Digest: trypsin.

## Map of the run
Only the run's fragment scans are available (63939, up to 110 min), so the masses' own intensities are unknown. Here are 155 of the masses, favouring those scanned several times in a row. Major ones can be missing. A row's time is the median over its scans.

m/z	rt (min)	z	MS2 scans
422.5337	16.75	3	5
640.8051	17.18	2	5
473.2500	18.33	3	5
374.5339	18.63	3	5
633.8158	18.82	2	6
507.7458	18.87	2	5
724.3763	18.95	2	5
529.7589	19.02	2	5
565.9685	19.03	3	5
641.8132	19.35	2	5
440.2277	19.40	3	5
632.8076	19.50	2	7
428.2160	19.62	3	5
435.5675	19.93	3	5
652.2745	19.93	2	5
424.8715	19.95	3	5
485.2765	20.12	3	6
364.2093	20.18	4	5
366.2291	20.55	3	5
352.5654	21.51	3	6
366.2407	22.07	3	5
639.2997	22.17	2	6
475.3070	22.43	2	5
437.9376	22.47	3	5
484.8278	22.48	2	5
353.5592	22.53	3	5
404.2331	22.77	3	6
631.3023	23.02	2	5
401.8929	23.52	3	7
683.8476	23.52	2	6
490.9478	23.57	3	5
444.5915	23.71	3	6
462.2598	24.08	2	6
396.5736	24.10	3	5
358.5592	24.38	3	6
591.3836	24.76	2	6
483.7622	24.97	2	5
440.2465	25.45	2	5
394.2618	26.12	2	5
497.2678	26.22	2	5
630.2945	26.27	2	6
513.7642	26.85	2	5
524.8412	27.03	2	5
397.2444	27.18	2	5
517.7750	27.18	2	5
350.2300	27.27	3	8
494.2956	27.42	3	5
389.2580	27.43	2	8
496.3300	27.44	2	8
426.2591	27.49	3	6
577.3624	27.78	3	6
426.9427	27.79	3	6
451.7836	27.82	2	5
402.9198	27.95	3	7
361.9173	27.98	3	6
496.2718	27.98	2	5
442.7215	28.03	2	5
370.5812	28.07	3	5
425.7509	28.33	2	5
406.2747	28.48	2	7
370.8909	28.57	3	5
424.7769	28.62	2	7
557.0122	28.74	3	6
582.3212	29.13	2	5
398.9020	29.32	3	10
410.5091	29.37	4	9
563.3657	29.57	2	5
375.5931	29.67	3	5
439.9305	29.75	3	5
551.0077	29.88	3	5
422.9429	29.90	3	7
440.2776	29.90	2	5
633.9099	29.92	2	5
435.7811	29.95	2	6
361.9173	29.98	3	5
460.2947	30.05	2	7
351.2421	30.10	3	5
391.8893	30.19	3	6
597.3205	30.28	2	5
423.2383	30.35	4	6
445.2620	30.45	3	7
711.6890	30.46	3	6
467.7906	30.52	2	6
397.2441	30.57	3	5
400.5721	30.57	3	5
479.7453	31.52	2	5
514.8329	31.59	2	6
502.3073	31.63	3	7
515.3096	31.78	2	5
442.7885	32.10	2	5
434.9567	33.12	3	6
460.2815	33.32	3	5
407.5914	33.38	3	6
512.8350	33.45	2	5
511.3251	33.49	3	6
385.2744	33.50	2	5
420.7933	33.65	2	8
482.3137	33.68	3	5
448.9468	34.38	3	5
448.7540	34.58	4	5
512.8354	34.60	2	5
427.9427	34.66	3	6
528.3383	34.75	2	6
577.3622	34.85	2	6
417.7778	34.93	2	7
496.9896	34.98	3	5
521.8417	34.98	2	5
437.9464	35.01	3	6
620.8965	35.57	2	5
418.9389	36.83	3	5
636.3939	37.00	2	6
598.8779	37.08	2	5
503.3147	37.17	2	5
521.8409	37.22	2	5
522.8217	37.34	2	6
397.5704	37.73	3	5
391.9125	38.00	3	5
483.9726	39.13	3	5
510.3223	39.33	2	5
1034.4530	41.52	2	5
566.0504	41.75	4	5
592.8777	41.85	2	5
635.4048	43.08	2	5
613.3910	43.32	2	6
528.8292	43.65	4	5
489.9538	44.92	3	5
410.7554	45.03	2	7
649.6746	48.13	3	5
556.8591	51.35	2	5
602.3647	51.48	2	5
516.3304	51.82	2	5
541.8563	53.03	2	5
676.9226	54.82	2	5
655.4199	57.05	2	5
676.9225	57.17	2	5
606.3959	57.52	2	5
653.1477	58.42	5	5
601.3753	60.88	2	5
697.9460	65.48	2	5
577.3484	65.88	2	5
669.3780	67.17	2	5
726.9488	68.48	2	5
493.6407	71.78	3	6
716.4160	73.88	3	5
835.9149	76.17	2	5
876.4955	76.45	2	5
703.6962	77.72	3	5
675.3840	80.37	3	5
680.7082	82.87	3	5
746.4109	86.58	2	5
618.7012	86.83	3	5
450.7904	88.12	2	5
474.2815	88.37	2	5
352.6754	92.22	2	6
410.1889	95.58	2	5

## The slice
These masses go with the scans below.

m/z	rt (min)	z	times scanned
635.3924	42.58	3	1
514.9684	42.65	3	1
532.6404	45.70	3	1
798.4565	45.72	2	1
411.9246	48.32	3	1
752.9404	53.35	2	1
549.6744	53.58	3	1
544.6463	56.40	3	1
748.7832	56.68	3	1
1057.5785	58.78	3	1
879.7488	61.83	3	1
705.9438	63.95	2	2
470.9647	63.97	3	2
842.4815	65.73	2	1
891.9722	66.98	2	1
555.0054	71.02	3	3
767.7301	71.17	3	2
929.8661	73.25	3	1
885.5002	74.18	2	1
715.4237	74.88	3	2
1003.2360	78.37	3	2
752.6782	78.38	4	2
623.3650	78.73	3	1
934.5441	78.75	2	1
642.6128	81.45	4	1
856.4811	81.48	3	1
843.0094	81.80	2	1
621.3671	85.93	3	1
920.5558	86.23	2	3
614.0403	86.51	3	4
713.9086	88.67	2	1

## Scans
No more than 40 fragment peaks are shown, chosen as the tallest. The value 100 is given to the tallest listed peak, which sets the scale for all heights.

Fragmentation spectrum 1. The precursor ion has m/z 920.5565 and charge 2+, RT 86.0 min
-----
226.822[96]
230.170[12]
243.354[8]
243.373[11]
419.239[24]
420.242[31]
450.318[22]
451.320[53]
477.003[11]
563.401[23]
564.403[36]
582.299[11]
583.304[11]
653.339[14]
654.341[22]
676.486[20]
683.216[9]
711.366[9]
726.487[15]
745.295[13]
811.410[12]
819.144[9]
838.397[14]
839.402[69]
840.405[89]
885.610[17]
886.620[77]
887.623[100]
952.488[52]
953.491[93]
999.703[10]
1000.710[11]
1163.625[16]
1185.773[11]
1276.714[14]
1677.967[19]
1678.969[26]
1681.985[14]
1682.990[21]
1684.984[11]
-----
Rank 1: [TMTpro]-DYAGEIPLILK[TMTpro] (confidence 0.99)
Interpreted peaks: 451.320: y1, 564.403: y2, 887.623: y5, 1000.710: y6, 420.242: b1, 583.304: b2, 654.341: b3, 711.366: b4, 840.405: b5, 953.491: b6, 1163.625: b8, 1276.714: b9

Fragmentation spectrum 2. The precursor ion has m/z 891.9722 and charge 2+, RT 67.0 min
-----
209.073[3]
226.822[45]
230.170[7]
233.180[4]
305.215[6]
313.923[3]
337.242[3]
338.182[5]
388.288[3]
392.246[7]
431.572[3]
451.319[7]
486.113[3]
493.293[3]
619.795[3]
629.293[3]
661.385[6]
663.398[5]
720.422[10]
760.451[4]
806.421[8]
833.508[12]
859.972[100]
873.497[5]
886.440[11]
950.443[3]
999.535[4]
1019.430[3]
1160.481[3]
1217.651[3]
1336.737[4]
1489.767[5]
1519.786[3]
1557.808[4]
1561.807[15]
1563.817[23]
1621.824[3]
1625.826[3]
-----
Rank 1: [TMTpro]-STLNLPETGFPM[Oxidation]R (confidence 0.90)
Interpreted peaks: 950.443: y8, 392.246: b1, 493.293: b2, 720.422: b4, 833.508: b5, 1217.651: b9, 886.440: y8-CH4SO, 859.972: precursor-CH4SO^2, 305.215: cleaved tag

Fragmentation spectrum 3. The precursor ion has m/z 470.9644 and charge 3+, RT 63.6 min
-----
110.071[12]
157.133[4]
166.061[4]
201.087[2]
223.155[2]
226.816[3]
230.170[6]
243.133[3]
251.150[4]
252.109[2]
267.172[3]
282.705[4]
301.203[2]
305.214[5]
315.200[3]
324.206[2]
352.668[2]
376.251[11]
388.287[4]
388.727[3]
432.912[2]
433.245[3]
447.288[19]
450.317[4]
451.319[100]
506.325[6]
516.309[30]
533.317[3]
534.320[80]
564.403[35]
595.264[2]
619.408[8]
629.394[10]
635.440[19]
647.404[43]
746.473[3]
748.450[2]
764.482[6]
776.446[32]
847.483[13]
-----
Rank 1: [TMTpro]-AASIEALK[TMTpro] (confidence 0.99)
Interpreted peaks: 451.319: y1, 564.403: y2, 282.705: y2^2, 635.440: y3, 764.482: y4, 376.251: b1, 447.288: b2, 534.320: b3, 647.404: b4, 776.446: b5, 847.483: b6, 746.473: y4-H2O, 516.309: b3-H2O, 629.394: b4-H2O, 506.325: a3, 619.408: a4, 748.450: a5, 201.087: int. EA, 243.133: int. IE, 305.214: cleaved tag

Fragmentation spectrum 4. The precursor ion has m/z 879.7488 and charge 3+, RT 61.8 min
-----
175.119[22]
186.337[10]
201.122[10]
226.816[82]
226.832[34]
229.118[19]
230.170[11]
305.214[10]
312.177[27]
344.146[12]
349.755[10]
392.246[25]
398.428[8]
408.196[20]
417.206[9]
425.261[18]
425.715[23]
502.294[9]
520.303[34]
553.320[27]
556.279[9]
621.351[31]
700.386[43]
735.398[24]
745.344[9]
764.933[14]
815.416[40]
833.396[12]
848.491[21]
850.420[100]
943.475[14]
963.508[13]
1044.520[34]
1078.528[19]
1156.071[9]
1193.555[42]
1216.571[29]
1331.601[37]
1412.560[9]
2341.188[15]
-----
Rank 1: [TMTpro]-SQTNDLDDLDGDTQDFQIHR (confidence 0.99)
Interpreted peaks: 175.119: y1, 312.177: y2, 425.261: y3, 553.320: y4, 700.386: y5, 815.416: y6, 943.475: y7, 1044.520: y8, 1216.571: y10, 1331.601: y11, 392.246: b1, 520.303: b2, 621.351: b3, 735.398: b4, 850.420: b5, 963.508: b6, 1078.528: b7, 1193.555: b8, 502.294: b2-H2O, 833.396: b5-NH3, 201.122: int. DL-CO, 229.118: int. DL, 344.146: int. DLD, 305.214: cleaved tag

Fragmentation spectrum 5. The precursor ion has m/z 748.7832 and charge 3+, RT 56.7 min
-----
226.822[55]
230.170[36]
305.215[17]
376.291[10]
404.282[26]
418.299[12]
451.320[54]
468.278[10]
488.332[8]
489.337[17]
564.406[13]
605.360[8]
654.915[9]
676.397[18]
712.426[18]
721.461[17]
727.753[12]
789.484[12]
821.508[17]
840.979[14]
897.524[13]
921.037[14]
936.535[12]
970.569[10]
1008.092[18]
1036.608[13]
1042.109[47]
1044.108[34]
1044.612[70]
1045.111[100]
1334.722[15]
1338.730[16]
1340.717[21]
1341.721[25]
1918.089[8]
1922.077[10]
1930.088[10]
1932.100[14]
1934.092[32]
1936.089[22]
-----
Rank 1: [TMTpro]-VNSALSK[TMTpro]DEQIK[TMTpro] (confidence 0.99)
Interpreted peaks: 451.320: y1, 564.406: y2, 821.508: y4, 936.535: y5, 921.037: y11^2, 404.282: b1, 605.360: b3, 676.397: b4, 789.484: b5, 654.915: b7^2, 712.426: b8^2, 840.979: b10^2, 897.524: b11^2, 376.291: a1, 305.215: cleaved tag

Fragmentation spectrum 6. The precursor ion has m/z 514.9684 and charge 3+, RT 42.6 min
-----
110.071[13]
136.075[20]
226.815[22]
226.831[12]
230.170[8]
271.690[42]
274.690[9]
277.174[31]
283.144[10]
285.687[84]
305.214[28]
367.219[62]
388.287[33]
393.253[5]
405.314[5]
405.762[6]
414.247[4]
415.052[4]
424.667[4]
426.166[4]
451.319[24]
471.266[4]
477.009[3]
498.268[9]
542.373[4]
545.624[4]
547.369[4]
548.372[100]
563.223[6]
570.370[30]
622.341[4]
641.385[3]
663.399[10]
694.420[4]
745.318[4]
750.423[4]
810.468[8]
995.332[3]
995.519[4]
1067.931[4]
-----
Rank 1: K[TMTpro]HYFDPK[TMTpro] (confidence 0.45) / [TMTpro]-KHYFDPK[TMTpro] (confidence 0.30) / something unlisted (confidence 0.25)
Localization is not certain.
Interpreted peaks (best match): 451.319: y1, 548.372: y2, 274.690: y2^2, 663.399: y3, 810.468: y4, 570.370: b2, 285.687: b2^2, 367.219: b3^2, 995.519: b5, 498.268: b5^2, 277.174: b2-NH3^2, 405.314: a1, 542.373: a2, 426.166: int. YFD, 563.223: int. HYFD, 110.071: Imm-H, 136.075: Imm-Y, 305.214: cleaved tag

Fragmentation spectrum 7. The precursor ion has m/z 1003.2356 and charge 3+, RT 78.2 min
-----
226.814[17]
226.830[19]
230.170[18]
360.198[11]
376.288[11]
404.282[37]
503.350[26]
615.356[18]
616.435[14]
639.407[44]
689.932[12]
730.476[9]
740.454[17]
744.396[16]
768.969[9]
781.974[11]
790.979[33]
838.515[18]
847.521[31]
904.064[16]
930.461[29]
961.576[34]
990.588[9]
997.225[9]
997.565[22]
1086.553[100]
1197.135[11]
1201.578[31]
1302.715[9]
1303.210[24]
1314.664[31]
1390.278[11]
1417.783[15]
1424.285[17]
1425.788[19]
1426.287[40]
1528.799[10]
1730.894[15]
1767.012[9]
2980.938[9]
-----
Rank 1: [TMTpro]-VVINK[TMTpro]DTTTIIDGVGEEAAIQGR (confidence 0.99)
Interpreted peaks: 360.198: y3, 615.356: y6, 744.396: y7, 930.461: y9, 1086.553: y11, 1201.578: y12, 1314.664: y13, 1528.799: y15, 1730.894: y17, 1302.715: y22^2, 404.282: b1, 503.350: b2, 616.435: b3, 730.476: b4, 639.407: b6^2, 689.932: b7^2, 740.454: b8^2, 790.979: b9^2, 847.521: b10^2, 904.064: b11^2, 961.576: b12^2, 781.974: b9-H2O^2, 838.515: b10-H2O^2, 376.288: a1, 997.225: precursor-H2O^3, 997.565: precursor-NH3^3, 1303.210: y22^2 isotope

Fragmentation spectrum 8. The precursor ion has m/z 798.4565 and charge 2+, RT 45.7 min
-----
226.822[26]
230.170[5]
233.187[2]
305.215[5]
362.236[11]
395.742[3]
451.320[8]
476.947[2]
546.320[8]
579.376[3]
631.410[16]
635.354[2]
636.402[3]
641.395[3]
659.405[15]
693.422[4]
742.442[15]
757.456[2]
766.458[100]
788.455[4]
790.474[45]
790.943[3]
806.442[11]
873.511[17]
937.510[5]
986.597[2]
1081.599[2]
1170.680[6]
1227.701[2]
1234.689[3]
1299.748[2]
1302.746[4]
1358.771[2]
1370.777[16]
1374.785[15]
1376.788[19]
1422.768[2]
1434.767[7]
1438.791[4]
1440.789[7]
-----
Rank 1: [TMTpro]-GPSIM[Oxidation]PGGQK[TMTpro] (confidence 0.99)
Interpreted peaks: 451.320: y1, 579.376: y2, 636.402: y3, 693.422: y4, 790.474: y5, 395.742: y5^2, 937.510: y6, 1234.689: y9, 362.236: b1, 546.320: b3, 659.405: b4, 806.442: b5, 873.511: y6-CH4SO, 986.597: y7-CH4SO, 1170.680: y9-CH4SO, 641.395: b4-H2O, 742.442: b5-CH4SO, 1081.599: b9-CH4SO, 631.410: a4, 766.458: precursor-CH4SO^2, 305.215: cleaved tag

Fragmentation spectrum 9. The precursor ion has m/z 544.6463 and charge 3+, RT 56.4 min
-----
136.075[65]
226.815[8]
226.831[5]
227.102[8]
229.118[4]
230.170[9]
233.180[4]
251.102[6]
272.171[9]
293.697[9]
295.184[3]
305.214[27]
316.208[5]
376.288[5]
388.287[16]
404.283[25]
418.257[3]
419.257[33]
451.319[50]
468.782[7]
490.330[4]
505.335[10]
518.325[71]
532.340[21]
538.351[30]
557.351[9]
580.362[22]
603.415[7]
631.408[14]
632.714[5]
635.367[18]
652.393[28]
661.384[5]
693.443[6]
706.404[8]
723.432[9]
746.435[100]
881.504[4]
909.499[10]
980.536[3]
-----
Rank 1: [TMTpro]-VNIDYANSK[TMTpro] (confidence 0.99)
Interpreted peaks: 451.319: y1, 538.351: y2, 652.393: y3, 723.432: y4, 404.283: b1, 518.325: b2, 631.408: b3, 746.435: b4, 909.499: b5, 980.536: b6, 635.367: y3-NH3, 706.404: y4-NH3, 376.288: a1, 490.330: a2, 603.415: a3, 881.504: a5, 229.118: int. ID, 136.075: Imm-Y, 305.214: cleaved tag

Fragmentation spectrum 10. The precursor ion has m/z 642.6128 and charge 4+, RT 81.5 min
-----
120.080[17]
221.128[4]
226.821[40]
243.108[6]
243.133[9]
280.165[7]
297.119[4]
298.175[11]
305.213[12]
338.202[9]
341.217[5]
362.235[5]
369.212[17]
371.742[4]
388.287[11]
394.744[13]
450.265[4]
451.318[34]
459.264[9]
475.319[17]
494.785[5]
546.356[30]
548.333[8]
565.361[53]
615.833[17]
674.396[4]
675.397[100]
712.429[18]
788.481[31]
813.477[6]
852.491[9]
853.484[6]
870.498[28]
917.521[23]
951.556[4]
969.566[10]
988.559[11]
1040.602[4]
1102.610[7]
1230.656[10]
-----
Rank 1: [TMTpro]-GLAELEANQPSLAVGTFNK[TMTpro] (confidence 0.99)
Interpreted peaks: 451.318: y1, 565.361: y2, 712.429: y3, 813.477: y4, 870.498: y5, 969.566: y6, 1040.602: y7, 362.235: b1, 475.319: b2, 546.356: b3, 675.397: b4, 788.481: b5, 917.521: b6, 988.559: b7, 1102.610: b8, 1230.656: b9, 548.333: y2-NH3, 852.491: y5-H2O, 951.556: y6-H2O, 243.108: int. NQ, 243.133: int. EL, 280.165: int. PSL-H2O, 298.175: int. PSL, 341.217: int. LAVG, 369.212: int. PSLA, 120.080: Imm-F, 305.213: cleaved tag

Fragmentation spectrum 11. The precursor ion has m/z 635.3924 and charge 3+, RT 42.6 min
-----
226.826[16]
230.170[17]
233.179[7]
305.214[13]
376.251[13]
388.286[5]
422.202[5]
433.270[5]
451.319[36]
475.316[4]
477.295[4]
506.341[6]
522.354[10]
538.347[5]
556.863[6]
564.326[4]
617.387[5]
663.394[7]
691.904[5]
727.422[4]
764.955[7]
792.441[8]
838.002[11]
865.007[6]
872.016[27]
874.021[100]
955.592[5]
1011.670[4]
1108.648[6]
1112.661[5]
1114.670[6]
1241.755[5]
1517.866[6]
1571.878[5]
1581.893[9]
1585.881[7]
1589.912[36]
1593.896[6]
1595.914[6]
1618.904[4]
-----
Rank 1: [TMTpro]-ATSVQ[Deamidated]TGK[TMTpro]AK[TMTpro] (confidence 0.99)
Interpreted peaks: 451.319: y1, 522.354: y2, 1011.670: y4, 506.341: y4^2, 556.863: y5^2, 1241.755: y6, 764.955: y9^2, 376.251: b1, 477.295: b2, 564.326: b3, 663.394: b4, 792.441: b5, 691.904: b8^2, 727.422: b9^2, 305.214: cleaved tag

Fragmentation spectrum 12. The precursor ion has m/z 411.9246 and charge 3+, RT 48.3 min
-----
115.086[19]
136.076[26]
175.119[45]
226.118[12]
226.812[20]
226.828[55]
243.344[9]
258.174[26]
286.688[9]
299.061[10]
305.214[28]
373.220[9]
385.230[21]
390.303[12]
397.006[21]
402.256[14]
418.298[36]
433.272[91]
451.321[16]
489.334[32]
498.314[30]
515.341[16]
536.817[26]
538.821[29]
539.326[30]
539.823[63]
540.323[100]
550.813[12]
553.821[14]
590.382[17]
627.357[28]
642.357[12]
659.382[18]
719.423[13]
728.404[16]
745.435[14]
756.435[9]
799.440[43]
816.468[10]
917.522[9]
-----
Rank 1: [TMTpro]-LATELARR (confidence 0.99)
Interpreted peaks: 175.119: y1, 402.256: y3, 515.341: y4, 258.174: y4^2, 745.435: y6, 373.220: y6^2, 816.468: y7, 418.298: b1, 489.334: b2, 590.382: b3, 719.423: b4, 385.230: y3-NH3, 498.314: y4-NH3, 627.357: y5-NH3, 728.404: y6-NH3, 799.440: y7-NH3, 390.303: a1, 305.214: cleaved tag

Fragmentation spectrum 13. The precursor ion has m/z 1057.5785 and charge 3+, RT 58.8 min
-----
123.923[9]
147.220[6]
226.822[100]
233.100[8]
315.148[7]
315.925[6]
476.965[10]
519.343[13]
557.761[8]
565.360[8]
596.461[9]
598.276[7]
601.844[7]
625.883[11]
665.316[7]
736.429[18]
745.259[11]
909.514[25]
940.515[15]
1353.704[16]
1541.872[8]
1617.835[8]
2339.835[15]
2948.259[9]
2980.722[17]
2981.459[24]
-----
Rank 1: [TMTpro]-TIPDSK[TMTpro]PQVQDPSTQGFGGGGGK[TMTpro] (confidence 0.90)
Interpreted peaks: 565.360: y3, 736.429: y6, 940.515: y8, 1353.704: y12, 519.343: b2, 625.883: b6^2, 909.514: b11^2

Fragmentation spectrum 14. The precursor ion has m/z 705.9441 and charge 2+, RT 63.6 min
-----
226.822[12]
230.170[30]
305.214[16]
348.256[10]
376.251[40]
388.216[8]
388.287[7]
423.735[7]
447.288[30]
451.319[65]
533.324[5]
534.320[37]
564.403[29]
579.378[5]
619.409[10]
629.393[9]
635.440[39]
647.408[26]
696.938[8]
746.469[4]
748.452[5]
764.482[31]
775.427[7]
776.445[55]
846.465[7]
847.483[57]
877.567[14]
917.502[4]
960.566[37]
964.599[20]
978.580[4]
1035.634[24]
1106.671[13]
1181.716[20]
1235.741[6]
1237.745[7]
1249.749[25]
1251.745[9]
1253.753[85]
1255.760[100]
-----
The same neutral mass as scan 3, at another charge and at about the same time. Recurring here: that scan's b3, b4, b5, b6, y1, y2, y3 and y4.
Rank 1: [TMTpro]-AASIEALK[TMTpro] (confidence 0.99)
Interpreted peaks: 451.319: y1, 564.403: y2, 635.440: y3, 764.482: y4, 877.567: y5, 964.599: y6, 1035.634: y7, 376.251: b1, 447.288: b2, 534.320: b3, 647.408: b4, 776.445: b5, 847.483: b6, 960.566: b7, 746.469: y4-H2O, 629.393: b4-H2O, 348.256: a1, 619.409: a4, 748.452: a5, 696.938: precursor-H2O^2, 305.214: cleaved tag

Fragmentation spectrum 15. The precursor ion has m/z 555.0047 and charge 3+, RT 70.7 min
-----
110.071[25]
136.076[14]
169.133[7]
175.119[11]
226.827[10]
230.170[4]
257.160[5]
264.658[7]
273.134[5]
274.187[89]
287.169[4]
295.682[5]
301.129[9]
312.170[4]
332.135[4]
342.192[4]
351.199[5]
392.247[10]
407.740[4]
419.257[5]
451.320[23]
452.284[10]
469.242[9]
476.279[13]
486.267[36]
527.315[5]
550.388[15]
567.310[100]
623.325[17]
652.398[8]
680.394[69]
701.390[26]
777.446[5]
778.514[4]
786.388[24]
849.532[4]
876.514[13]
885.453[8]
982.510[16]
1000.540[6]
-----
Rank 1: [TMTpro]-NGPQLADLVK[TMTpro] (confidence 0.99)
Interpreted peaks: 451.320: y1, 550.388: y2, 849.532: y5, 419.257: b1, 476.279: b2, 701.390: b4, 1000.540: b7
Further peaks fit a co-eluting peptide: [TMTpro]-FDIPVYHPDVR/3 at m/z 554.64, with 175.119: y1, 274.187: y2, 486.267: y4, 567.310: b2, 623.325: y5, 680.394: b3, 777.446: b4, 786.388: y6, 876.514: b5, 885.453: y7, 982.510: y8

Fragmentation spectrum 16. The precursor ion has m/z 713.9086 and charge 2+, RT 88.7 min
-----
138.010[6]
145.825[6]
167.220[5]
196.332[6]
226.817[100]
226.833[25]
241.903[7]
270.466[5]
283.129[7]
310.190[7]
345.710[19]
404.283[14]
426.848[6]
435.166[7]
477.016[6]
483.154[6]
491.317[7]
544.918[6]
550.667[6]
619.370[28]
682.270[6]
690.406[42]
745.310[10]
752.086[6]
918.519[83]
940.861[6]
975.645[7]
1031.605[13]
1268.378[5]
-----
Rank 1: [TMTpro]-VSQALDILTY (confidence 0.99)
Interpreted peaks: 283.129: y2, 404.283: b1, 491.317: b2, 619.370: b3, 690.406: b4, 918.519: b6, 1031.605: b7

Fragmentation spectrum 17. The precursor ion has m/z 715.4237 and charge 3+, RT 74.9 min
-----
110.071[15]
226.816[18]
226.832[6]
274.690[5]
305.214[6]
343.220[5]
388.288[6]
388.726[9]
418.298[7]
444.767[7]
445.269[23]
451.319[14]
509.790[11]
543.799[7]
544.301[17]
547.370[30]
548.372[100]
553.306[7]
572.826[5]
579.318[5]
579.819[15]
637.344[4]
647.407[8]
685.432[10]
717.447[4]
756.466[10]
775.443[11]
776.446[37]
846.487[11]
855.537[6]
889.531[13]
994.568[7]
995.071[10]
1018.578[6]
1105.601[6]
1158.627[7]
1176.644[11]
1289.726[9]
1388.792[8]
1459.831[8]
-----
Rank 1: [TMTpro]-LGTAEIESALVAHPK[TMTpro] (confidence 0.99)
Interpreted peaks: 451.319: y1, 548.372: y2, 274.690: y2^2, 685.432: y3, 343.220: y3^2, 756.466: y4, 855.537: y5, 418.298: b1, 647.407: b4, 776.446: b5, 889.531: b6, 1018.578: b7, 1105.601: b8, 1176.644: b9, 1289.726: b10, 1388.792: b11, 1459.831: b12, 1158.627: b9-H2O, 110.071: Imm-H, 305.214: cleaved tag

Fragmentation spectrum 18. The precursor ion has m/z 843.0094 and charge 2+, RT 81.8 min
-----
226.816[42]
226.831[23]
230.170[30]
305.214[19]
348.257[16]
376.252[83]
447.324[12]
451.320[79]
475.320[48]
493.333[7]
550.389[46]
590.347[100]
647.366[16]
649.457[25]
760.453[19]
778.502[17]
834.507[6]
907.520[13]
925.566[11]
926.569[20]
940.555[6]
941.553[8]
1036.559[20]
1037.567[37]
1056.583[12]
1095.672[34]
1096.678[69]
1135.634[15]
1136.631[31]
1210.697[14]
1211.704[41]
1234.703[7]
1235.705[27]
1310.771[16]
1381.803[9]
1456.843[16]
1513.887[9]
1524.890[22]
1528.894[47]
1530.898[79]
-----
Rank 1: [TMTpro]-AVN[Deamidated]GLFEVVK[TMTpro] (confidence 0.99)
Interpreted peaks: 451.320: y1, 550.389: y2, 649.457: y3, 778.502: y4, 925.566: y5, 1095.672: y7, 1210.697: y8, 376.252: b1, 475.320: b2, 590.347: b3, 647.366: b4, 760.453: b5, 907.520: b6, 1036.559: b7, 1135.634: b8, 1234.703: b9, 348.257: a1, 447.324: a2, 305.214: cleaved tag

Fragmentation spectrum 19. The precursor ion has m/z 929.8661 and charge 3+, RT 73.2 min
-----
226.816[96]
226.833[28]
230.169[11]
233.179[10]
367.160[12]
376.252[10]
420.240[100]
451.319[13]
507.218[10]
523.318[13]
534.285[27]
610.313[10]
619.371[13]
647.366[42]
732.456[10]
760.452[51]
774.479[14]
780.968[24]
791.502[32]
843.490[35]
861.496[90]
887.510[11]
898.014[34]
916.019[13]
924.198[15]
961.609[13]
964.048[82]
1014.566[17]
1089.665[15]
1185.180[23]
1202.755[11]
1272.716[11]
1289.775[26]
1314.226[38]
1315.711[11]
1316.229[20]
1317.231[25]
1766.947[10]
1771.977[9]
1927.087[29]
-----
Rank 1: [TMTpro]-N[Deamidated]NLLTPGPDTGISLQVAPSK[TMTpro]R (confidence 0.98)
Interpreted peaks: 791.502: y4, 961.609: y6, 1089.665: y7, 1202.755: y8, 1289.775: y9, 780.968: y12^2, 1927.087: y16, 964.048: y16^2, 1014.566: y17^2, 420.240: b1, 534.285: b2, 647.366: b3, 760.452: b4, 861.496: b5, 774.479: y4-NH3, 843.490: b5-H2O, 619.371: a3, 732.456: a4, 367.160: int. PGPD

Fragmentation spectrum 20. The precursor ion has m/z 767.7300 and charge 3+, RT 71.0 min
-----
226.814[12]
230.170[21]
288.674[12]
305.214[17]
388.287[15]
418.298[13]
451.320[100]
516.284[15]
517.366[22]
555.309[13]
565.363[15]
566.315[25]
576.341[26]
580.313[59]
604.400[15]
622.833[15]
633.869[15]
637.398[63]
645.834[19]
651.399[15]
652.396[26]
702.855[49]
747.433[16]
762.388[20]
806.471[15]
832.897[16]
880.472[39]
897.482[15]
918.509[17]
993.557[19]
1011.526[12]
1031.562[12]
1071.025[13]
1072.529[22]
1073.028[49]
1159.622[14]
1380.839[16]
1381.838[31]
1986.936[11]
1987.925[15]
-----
Rank 1: [TMTpro]-RDPVAGMQMNMEWK[TMTpro] (confidence 0.99)
Interpreted peaks: 451.320: y1, 637.398: y2, 897.482: y4, 1011.526: y5, 576.341: b2, 288.674: b2^2, 1031.562: b7, 516.284: b7^2, 1159.622: b8, 580.313: b8^2, 645.834: b9^2, 702.855: b10^2, 832.897: b12^2, 305.214: cleaved tag

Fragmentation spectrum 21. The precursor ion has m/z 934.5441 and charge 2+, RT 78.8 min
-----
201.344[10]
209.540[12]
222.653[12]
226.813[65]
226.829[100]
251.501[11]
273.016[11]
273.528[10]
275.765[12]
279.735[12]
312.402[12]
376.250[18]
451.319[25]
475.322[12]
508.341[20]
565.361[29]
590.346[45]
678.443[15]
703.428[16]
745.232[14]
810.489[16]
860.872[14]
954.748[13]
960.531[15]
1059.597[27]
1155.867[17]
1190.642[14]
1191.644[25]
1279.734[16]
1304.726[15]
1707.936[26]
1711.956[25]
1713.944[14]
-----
Rank 1: [TMTpro]-AVDIQEVMIGGK[TMTpro] (confidence 0.99)
Interpreted peaks: 451.319: y1, 508.341: y2, 565.361: y3, 678.443: y4, 376.250: b1, 475.322: b2, 590.346: b3, 703.428: b4, 960.531: b6, 1059.597: b7, 1190.642: b8

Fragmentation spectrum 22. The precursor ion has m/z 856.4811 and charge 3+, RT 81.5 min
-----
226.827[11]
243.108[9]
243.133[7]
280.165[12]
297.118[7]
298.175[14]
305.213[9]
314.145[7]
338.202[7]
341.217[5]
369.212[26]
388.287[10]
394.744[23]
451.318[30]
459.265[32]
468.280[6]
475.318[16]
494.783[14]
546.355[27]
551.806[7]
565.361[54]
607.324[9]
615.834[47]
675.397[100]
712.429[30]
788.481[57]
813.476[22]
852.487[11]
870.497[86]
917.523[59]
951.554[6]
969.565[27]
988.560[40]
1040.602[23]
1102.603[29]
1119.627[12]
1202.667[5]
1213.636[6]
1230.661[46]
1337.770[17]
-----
The same neutral mass as scan 10, in a different charge state and at about the same time. The peaks in common include scan 10's b9, y1, y2, y3, y4, y5, y6 and y7.
Rank 1: [TMTpro]-GLAELEANQPSLAVGTFNK[TMTpro] (confidence 0.99)
Interpreted peaks: 451.318: y1, 565.361: y2, 712.429: y3, 813.476: y4, 870.497: y5, 969.565: y6, 1040.602: y7, 1337.770: y10, 475.318: b2, 546.355: b3, 675.397: b4, 788.481: b5, 917.523: b6, 988.560: b7, 1102.603: b8, 1230.661: b9, 852.487: y5-H2O, 951.554: y6-H2O, 1213.636: b9-NH3, 1202.667: a9, 243.108: int. NQ, 243.133: int. EL, 280.165: int. PSL-H2O, 298.175: int. PSL, 314.145: int. ANQ, 341.217: int. LAVG, 369.212: int. PSLA, 468.280: int. PSLAV, 305.213: cleaved tag

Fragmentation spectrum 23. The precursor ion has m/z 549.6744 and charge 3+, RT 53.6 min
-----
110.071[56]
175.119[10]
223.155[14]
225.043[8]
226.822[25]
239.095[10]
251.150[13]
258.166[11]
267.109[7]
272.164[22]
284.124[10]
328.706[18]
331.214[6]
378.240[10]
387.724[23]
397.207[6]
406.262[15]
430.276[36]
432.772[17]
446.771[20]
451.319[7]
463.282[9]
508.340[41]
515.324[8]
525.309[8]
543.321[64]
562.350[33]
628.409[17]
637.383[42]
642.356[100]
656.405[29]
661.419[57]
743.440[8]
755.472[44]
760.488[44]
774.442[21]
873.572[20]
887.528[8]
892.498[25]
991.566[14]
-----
Rank 1: [TMTpro]-ASVVVLHEGK[TMTpro] (confidence 0.99)
Interpreted peaks: 451.319: y1, 508.340: y2, 637.383: y3, 774.442: y4, 387.724: y4^2, 887.528: y5, 463.282: b2, 562.350: b3, 661.419: b4, 760.488: b5, 873.572: b6, 110.071: Imm-H
Further peaks fit a co-eluting peptide: [TMTpro]-THIVHLPDAIAR/3 at m/z 549.66, with 175.119: y1, 430.276: y4, 543.321: b2, 642.356: y6, 656.405: b3, 755.472: b4, 892.498: y8, 991.566: y9

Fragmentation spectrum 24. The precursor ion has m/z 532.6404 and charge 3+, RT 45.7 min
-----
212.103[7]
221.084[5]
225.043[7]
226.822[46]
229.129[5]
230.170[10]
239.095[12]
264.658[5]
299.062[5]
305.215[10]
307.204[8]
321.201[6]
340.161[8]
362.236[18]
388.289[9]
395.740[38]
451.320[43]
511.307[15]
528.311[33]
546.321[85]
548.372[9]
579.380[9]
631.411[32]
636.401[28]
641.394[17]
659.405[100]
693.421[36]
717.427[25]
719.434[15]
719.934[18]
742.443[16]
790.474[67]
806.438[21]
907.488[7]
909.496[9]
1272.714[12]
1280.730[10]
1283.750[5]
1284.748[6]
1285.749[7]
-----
Same neutral mass as scan 8, in a different charge state and at about the same time. The peaks in common include scan 8's b4, b5, y1, y2, y3, y4, y5 and y5^2.
Rank 1: [TMTpro]-GPSIM[Oxidation]PGGQK[TMTpro] (confidence 0.99)
Interpreted peaks: 451.320: y1, 579.380: y2, 636.401: y3, 693.421: y4, 790.474: y5, 395.740: y5^2, 362.236: b1, 546.321: b3, 659.405: b4, 806.438: b5, 528.311: b3-H2O, 641.394: b4-H2O, 742.443: b5-CH4SO, 631.411: a4, 511.307: precursor-CH4SO^3, 212.103: int. PGG, 340.161: int. PGGQ, 305.215: cleaved tag

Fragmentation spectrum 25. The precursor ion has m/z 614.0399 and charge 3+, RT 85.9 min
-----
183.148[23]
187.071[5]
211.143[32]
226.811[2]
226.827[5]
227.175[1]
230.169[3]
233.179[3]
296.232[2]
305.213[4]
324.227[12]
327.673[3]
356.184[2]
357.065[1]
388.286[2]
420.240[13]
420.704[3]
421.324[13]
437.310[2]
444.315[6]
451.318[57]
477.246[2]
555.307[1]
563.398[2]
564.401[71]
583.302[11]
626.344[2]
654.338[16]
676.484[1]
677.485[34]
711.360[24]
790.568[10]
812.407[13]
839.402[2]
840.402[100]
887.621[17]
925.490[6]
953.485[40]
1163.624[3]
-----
Same neutral mass as scan 1, at another charge and at about the same time. Shared peaks include scan 1's b3, b4, b5, b6, b8, y1, y2 and y5.
Rank 1: [TMTpro]-DYAGEIPLILK[TMTpro] (confidence 0.99)
Interpreted peaks: 451.318: y1, 564.401: y2, 677.485: y3, 790.568: y4, 887.621: y5, 444.315: y5^2, 420.240: b1, 583.302: b2, 654.338: b3, 711.360: b4, 840.402: b5, 953.485: b6, 1163.624: b8, 555.307: a2, 626.344: a3, 812.407: a5, 925.490: a6, 183.148: int. IP-CO, 187.071: int. GE, 211.143: int. IP, 227.175: int. LI, 324.227: int. IPL, 437.310: int. IPLI, 305.213: cleaved tag

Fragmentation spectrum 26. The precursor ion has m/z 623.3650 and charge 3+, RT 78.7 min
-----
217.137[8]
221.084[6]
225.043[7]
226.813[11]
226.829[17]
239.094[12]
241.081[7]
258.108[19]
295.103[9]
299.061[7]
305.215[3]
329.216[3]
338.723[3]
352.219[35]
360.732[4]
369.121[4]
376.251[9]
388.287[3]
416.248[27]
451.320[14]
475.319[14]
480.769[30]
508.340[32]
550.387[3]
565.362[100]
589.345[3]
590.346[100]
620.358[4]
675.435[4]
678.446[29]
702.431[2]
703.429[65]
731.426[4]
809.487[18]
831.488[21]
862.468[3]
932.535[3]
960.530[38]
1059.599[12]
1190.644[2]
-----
Same neutral mass as scan 21, in a different charge state and at about the same time. The peaks in common include that scan's b4, b6, b7, b8, y1, y2, y3 and y4.
Rank 1: [TMTpro]-AVDIQEVMIGGK[TMTpro] (confidence 0.99)
Interpreted peaks: 451.320: y1, 508.340: y2, 565.362: y3, 678.446: y4, 809.487: y5, 376.251: b1, 475.319: b2, 590.346: b3, 703.429: b4, 831.488: b5, 960.530: b6, 1059.599: b7, 1190.644: b8, 675.435: a4, 932.535: a6, 258.108: int. QE, 305.215: cleaved tag

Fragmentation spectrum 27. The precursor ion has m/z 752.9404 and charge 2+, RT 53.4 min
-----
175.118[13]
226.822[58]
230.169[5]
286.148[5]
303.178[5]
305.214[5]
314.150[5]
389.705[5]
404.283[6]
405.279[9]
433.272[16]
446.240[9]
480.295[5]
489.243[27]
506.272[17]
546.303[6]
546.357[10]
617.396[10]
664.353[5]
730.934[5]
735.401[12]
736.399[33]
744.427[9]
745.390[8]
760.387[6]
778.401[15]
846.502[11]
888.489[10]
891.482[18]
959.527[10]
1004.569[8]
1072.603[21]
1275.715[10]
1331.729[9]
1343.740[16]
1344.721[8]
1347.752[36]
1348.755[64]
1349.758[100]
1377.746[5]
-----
Rank 1: [TMTpro]-QLATQLSGVQR (confidence 0.99)
Interpreted peaks: 175.118: y1, 303.178: y2, 546.303: y5, 888.489: y8, 959.527: y9, 1072.603: y10, 433.272: b1, 546.357: b2, 617.396: b3, 846.502: b5, 286.148: y2-NH3, 405.279: a1, 744.427: precursor-NH3^2, 305.214: cleaved tag

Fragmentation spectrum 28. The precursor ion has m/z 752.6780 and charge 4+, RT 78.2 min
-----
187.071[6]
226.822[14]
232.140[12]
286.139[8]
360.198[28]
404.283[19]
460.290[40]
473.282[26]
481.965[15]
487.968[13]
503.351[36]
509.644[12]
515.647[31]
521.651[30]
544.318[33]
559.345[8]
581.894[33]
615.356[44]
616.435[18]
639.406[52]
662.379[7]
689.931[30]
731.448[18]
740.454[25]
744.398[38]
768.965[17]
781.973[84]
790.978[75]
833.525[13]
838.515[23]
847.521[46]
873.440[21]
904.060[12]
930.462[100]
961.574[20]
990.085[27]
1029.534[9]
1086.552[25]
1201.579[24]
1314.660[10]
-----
Same neutral mass as scan 7, at another charge and at about the same time. Shared peaks include scan 7's b12^2, y3, y6, y7, y9, y11, y12 and y13.
Rank 1: [TMTpro]-VVINK[TMTpro]DTTTIIDGVGEEAAIQGR (confidence 0.99)
Interpreted peaks: 232.140: y2, 360.198: y3, 473.282: y4, 544.318: y5, 615.356: y6, 744.398: y7, 873.440: y8, 930.462: y9, 1029.534: y10, 1086.552: y11, 1201.579: y12, 1314.660: y13, 404.283: b1, 503.351: b2, 616.435: b3, 581.894: b5^2, 639.406: b6^2, 689.931: b7^2, 740.454: b8^2, 790.978: b9^2, 847.521: b10^2, 904.060: b11^2, 961.574: b12^2, 990.085: b13^2, 731.448: b8-H2O^2, 781.973: b9-H2O^2, 838.515: b10-H2O^2, 187.071: int. GE, 286.139: int. IDG, 662.379: int. NK[TMTpro]D

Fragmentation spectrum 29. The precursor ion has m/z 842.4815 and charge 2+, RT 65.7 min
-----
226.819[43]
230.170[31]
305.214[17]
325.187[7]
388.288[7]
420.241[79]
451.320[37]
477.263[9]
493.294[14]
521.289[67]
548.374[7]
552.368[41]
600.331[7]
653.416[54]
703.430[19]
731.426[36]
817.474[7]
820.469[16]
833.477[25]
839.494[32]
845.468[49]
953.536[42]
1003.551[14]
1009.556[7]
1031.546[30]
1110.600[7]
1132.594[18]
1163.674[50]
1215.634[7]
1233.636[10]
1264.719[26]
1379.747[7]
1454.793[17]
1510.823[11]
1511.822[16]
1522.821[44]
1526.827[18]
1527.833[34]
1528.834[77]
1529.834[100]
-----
Rank 1: [TMTpro]-DTPINWTTK[TMTpro] (confidence 0.99)
Interpreted peaks: 451.320: y1, 552.368: y2, 653.416: y3, 839.494: y4, 953.536: y5, 1163.674: y7, 1264.719: y8, 420.241: b1, 521.289: b2, 731.426: b4, 845.468: b5, 1031.546: b6, 1132.594: b7, 1233.636: b8, 600.331: b3-H2O, 1215.634: b8-H2O, 493.294: a2, 703.430: a4, 817.474: a5, 1003.551: a6, 833.477: precursor-H2O^2, 325.187: int. PIN, 305.214: cleaved tag

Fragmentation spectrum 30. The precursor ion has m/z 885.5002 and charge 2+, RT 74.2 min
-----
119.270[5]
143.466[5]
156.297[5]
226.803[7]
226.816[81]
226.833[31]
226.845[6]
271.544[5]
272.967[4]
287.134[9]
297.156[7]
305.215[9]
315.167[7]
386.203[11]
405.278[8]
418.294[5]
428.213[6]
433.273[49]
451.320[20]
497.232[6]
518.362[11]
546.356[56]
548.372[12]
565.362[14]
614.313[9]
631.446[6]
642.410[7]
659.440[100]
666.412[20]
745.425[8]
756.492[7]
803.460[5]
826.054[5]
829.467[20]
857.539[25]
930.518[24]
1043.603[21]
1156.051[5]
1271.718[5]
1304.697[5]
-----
Rank 1: VSQALDILTYTNK[TMTpro] (confidence 0.99)
Interpreted peaks: 451.320: y1, 565.362: y2, 666.412: y3, 829.467: y4, 930.518: y5, 1043.603: y6, 1271.718: y8, 315.167: b3, 386.203: b4, 614.313: b6, 297.156: b3-H2O, 287.134: int. SQA, 428.213: int. QALD, 305.215: cleaved tag

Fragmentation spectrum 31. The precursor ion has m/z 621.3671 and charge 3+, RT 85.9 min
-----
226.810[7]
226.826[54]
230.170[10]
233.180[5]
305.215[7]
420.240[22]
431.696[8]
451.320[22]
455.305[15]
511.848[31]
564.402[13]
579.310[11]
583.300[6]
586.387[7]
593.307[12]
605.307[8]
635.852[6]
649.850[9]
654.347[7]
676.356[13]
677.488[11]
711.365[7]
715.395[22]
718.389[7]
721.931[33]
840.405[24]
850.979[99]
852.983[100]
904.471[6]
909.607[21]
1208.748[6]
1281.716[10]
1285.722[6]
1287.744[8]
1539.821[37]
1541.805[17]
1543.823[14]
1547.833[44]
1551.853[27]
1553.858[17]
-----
Rank 1: unidentified

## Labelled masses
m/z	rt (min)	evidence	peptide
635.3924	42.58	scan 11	[TMTpro]-ATSVQ[Deamidated]TGK[TMTpro]AK[TMTpro]
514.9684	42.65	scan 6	K[TMTpro]HYFDPK[TMTpro] (only a guess)
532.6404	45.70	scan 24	[TMTpro]-GPSIM[Oxidation]PGGQK[TMTpro]
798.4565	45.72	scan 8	[TMTpro]-GPSIM[Oxidation]PGGQK[TMTpro]
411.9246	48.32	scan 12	[TMTpro]-LATELARR
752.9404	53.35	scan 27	[TMTpro]-QLATQLSGVQR
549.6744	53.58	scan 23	[TMTpro]-ASVVVLHEGK[TMTpro]
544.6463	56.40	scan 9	[TMTpro]-VNIDYANSK[TMTpro]
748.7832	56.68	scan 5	[TMTpro]-VNSALSK[TMTpro]DEQIK[TMTpro]
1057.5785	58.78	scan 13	[TMTpro]-TIPDSK[TMTpro]PQVQDPSTQGFGGGGGK[TMTpro]
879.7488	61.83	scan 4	[TMTpro]-SQTNDLDDLDGDTQDFQIHR
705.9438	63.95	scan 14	[TMTpro]-AASIEALK[TMTpro]
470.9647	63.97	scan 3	[TMTpro]-AASIEALK[TMTpro]
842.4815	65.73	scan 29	[TMTpro]-DTPINWTTK[TMTpro]
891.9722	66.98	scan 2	[TMTpro]-STLNLPETGFPM[Oxidation]R
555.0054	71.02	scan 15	[TMTpro]-NGPQLADLVK[TMTpro]
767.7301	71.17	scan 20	[TMTpro]-RDPVAGMQMNMEWK[TMTpro]
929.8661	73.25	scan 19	[TMTpro]-N[Deamidated]NLLTPGPDTGISLQVAPSK[TMTpro]R
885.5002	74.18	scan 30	VSQALDILTYTNK[TMTpro]
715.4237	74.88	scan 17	[TMTpro]-LGTAEIESALVAHPK[TMTpro]
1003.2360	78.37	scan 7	[TMTpro]-VVINK[TMTpro]DTTTIIDGVGEEAAIQGR
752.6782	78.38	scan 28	[TMTpro]-VVINK[TMTpro]DTTTIIDGVGEEAAIQGR
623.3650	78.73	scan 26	[TMTpro]-AVDIQEVMIGGK[TMTpro]
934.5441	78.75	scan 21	[TMTpro]-AVDIQEVMIGGK[TMTpro]
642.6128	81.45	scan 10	[TMTpro]-GLAELEANQPSLAVGTFNK[TMTpro]
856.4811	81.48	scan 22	[TMTpro]-GLAELEANQPSLAVGTFNK[TMTpro]
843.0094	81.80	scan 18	[TMTpro]-AVN[Deamidated]GLFEVVK[TMTpro]
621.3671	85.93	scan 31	unassigned
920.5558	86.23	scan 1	[TMTpro]-DYAGEIPLILK[TMTpro]
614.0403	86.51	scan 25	[TMTpro]-DYAGEIPLILK[TMTpro]
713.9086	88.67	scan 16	[TMTpro]-VSQALDILTY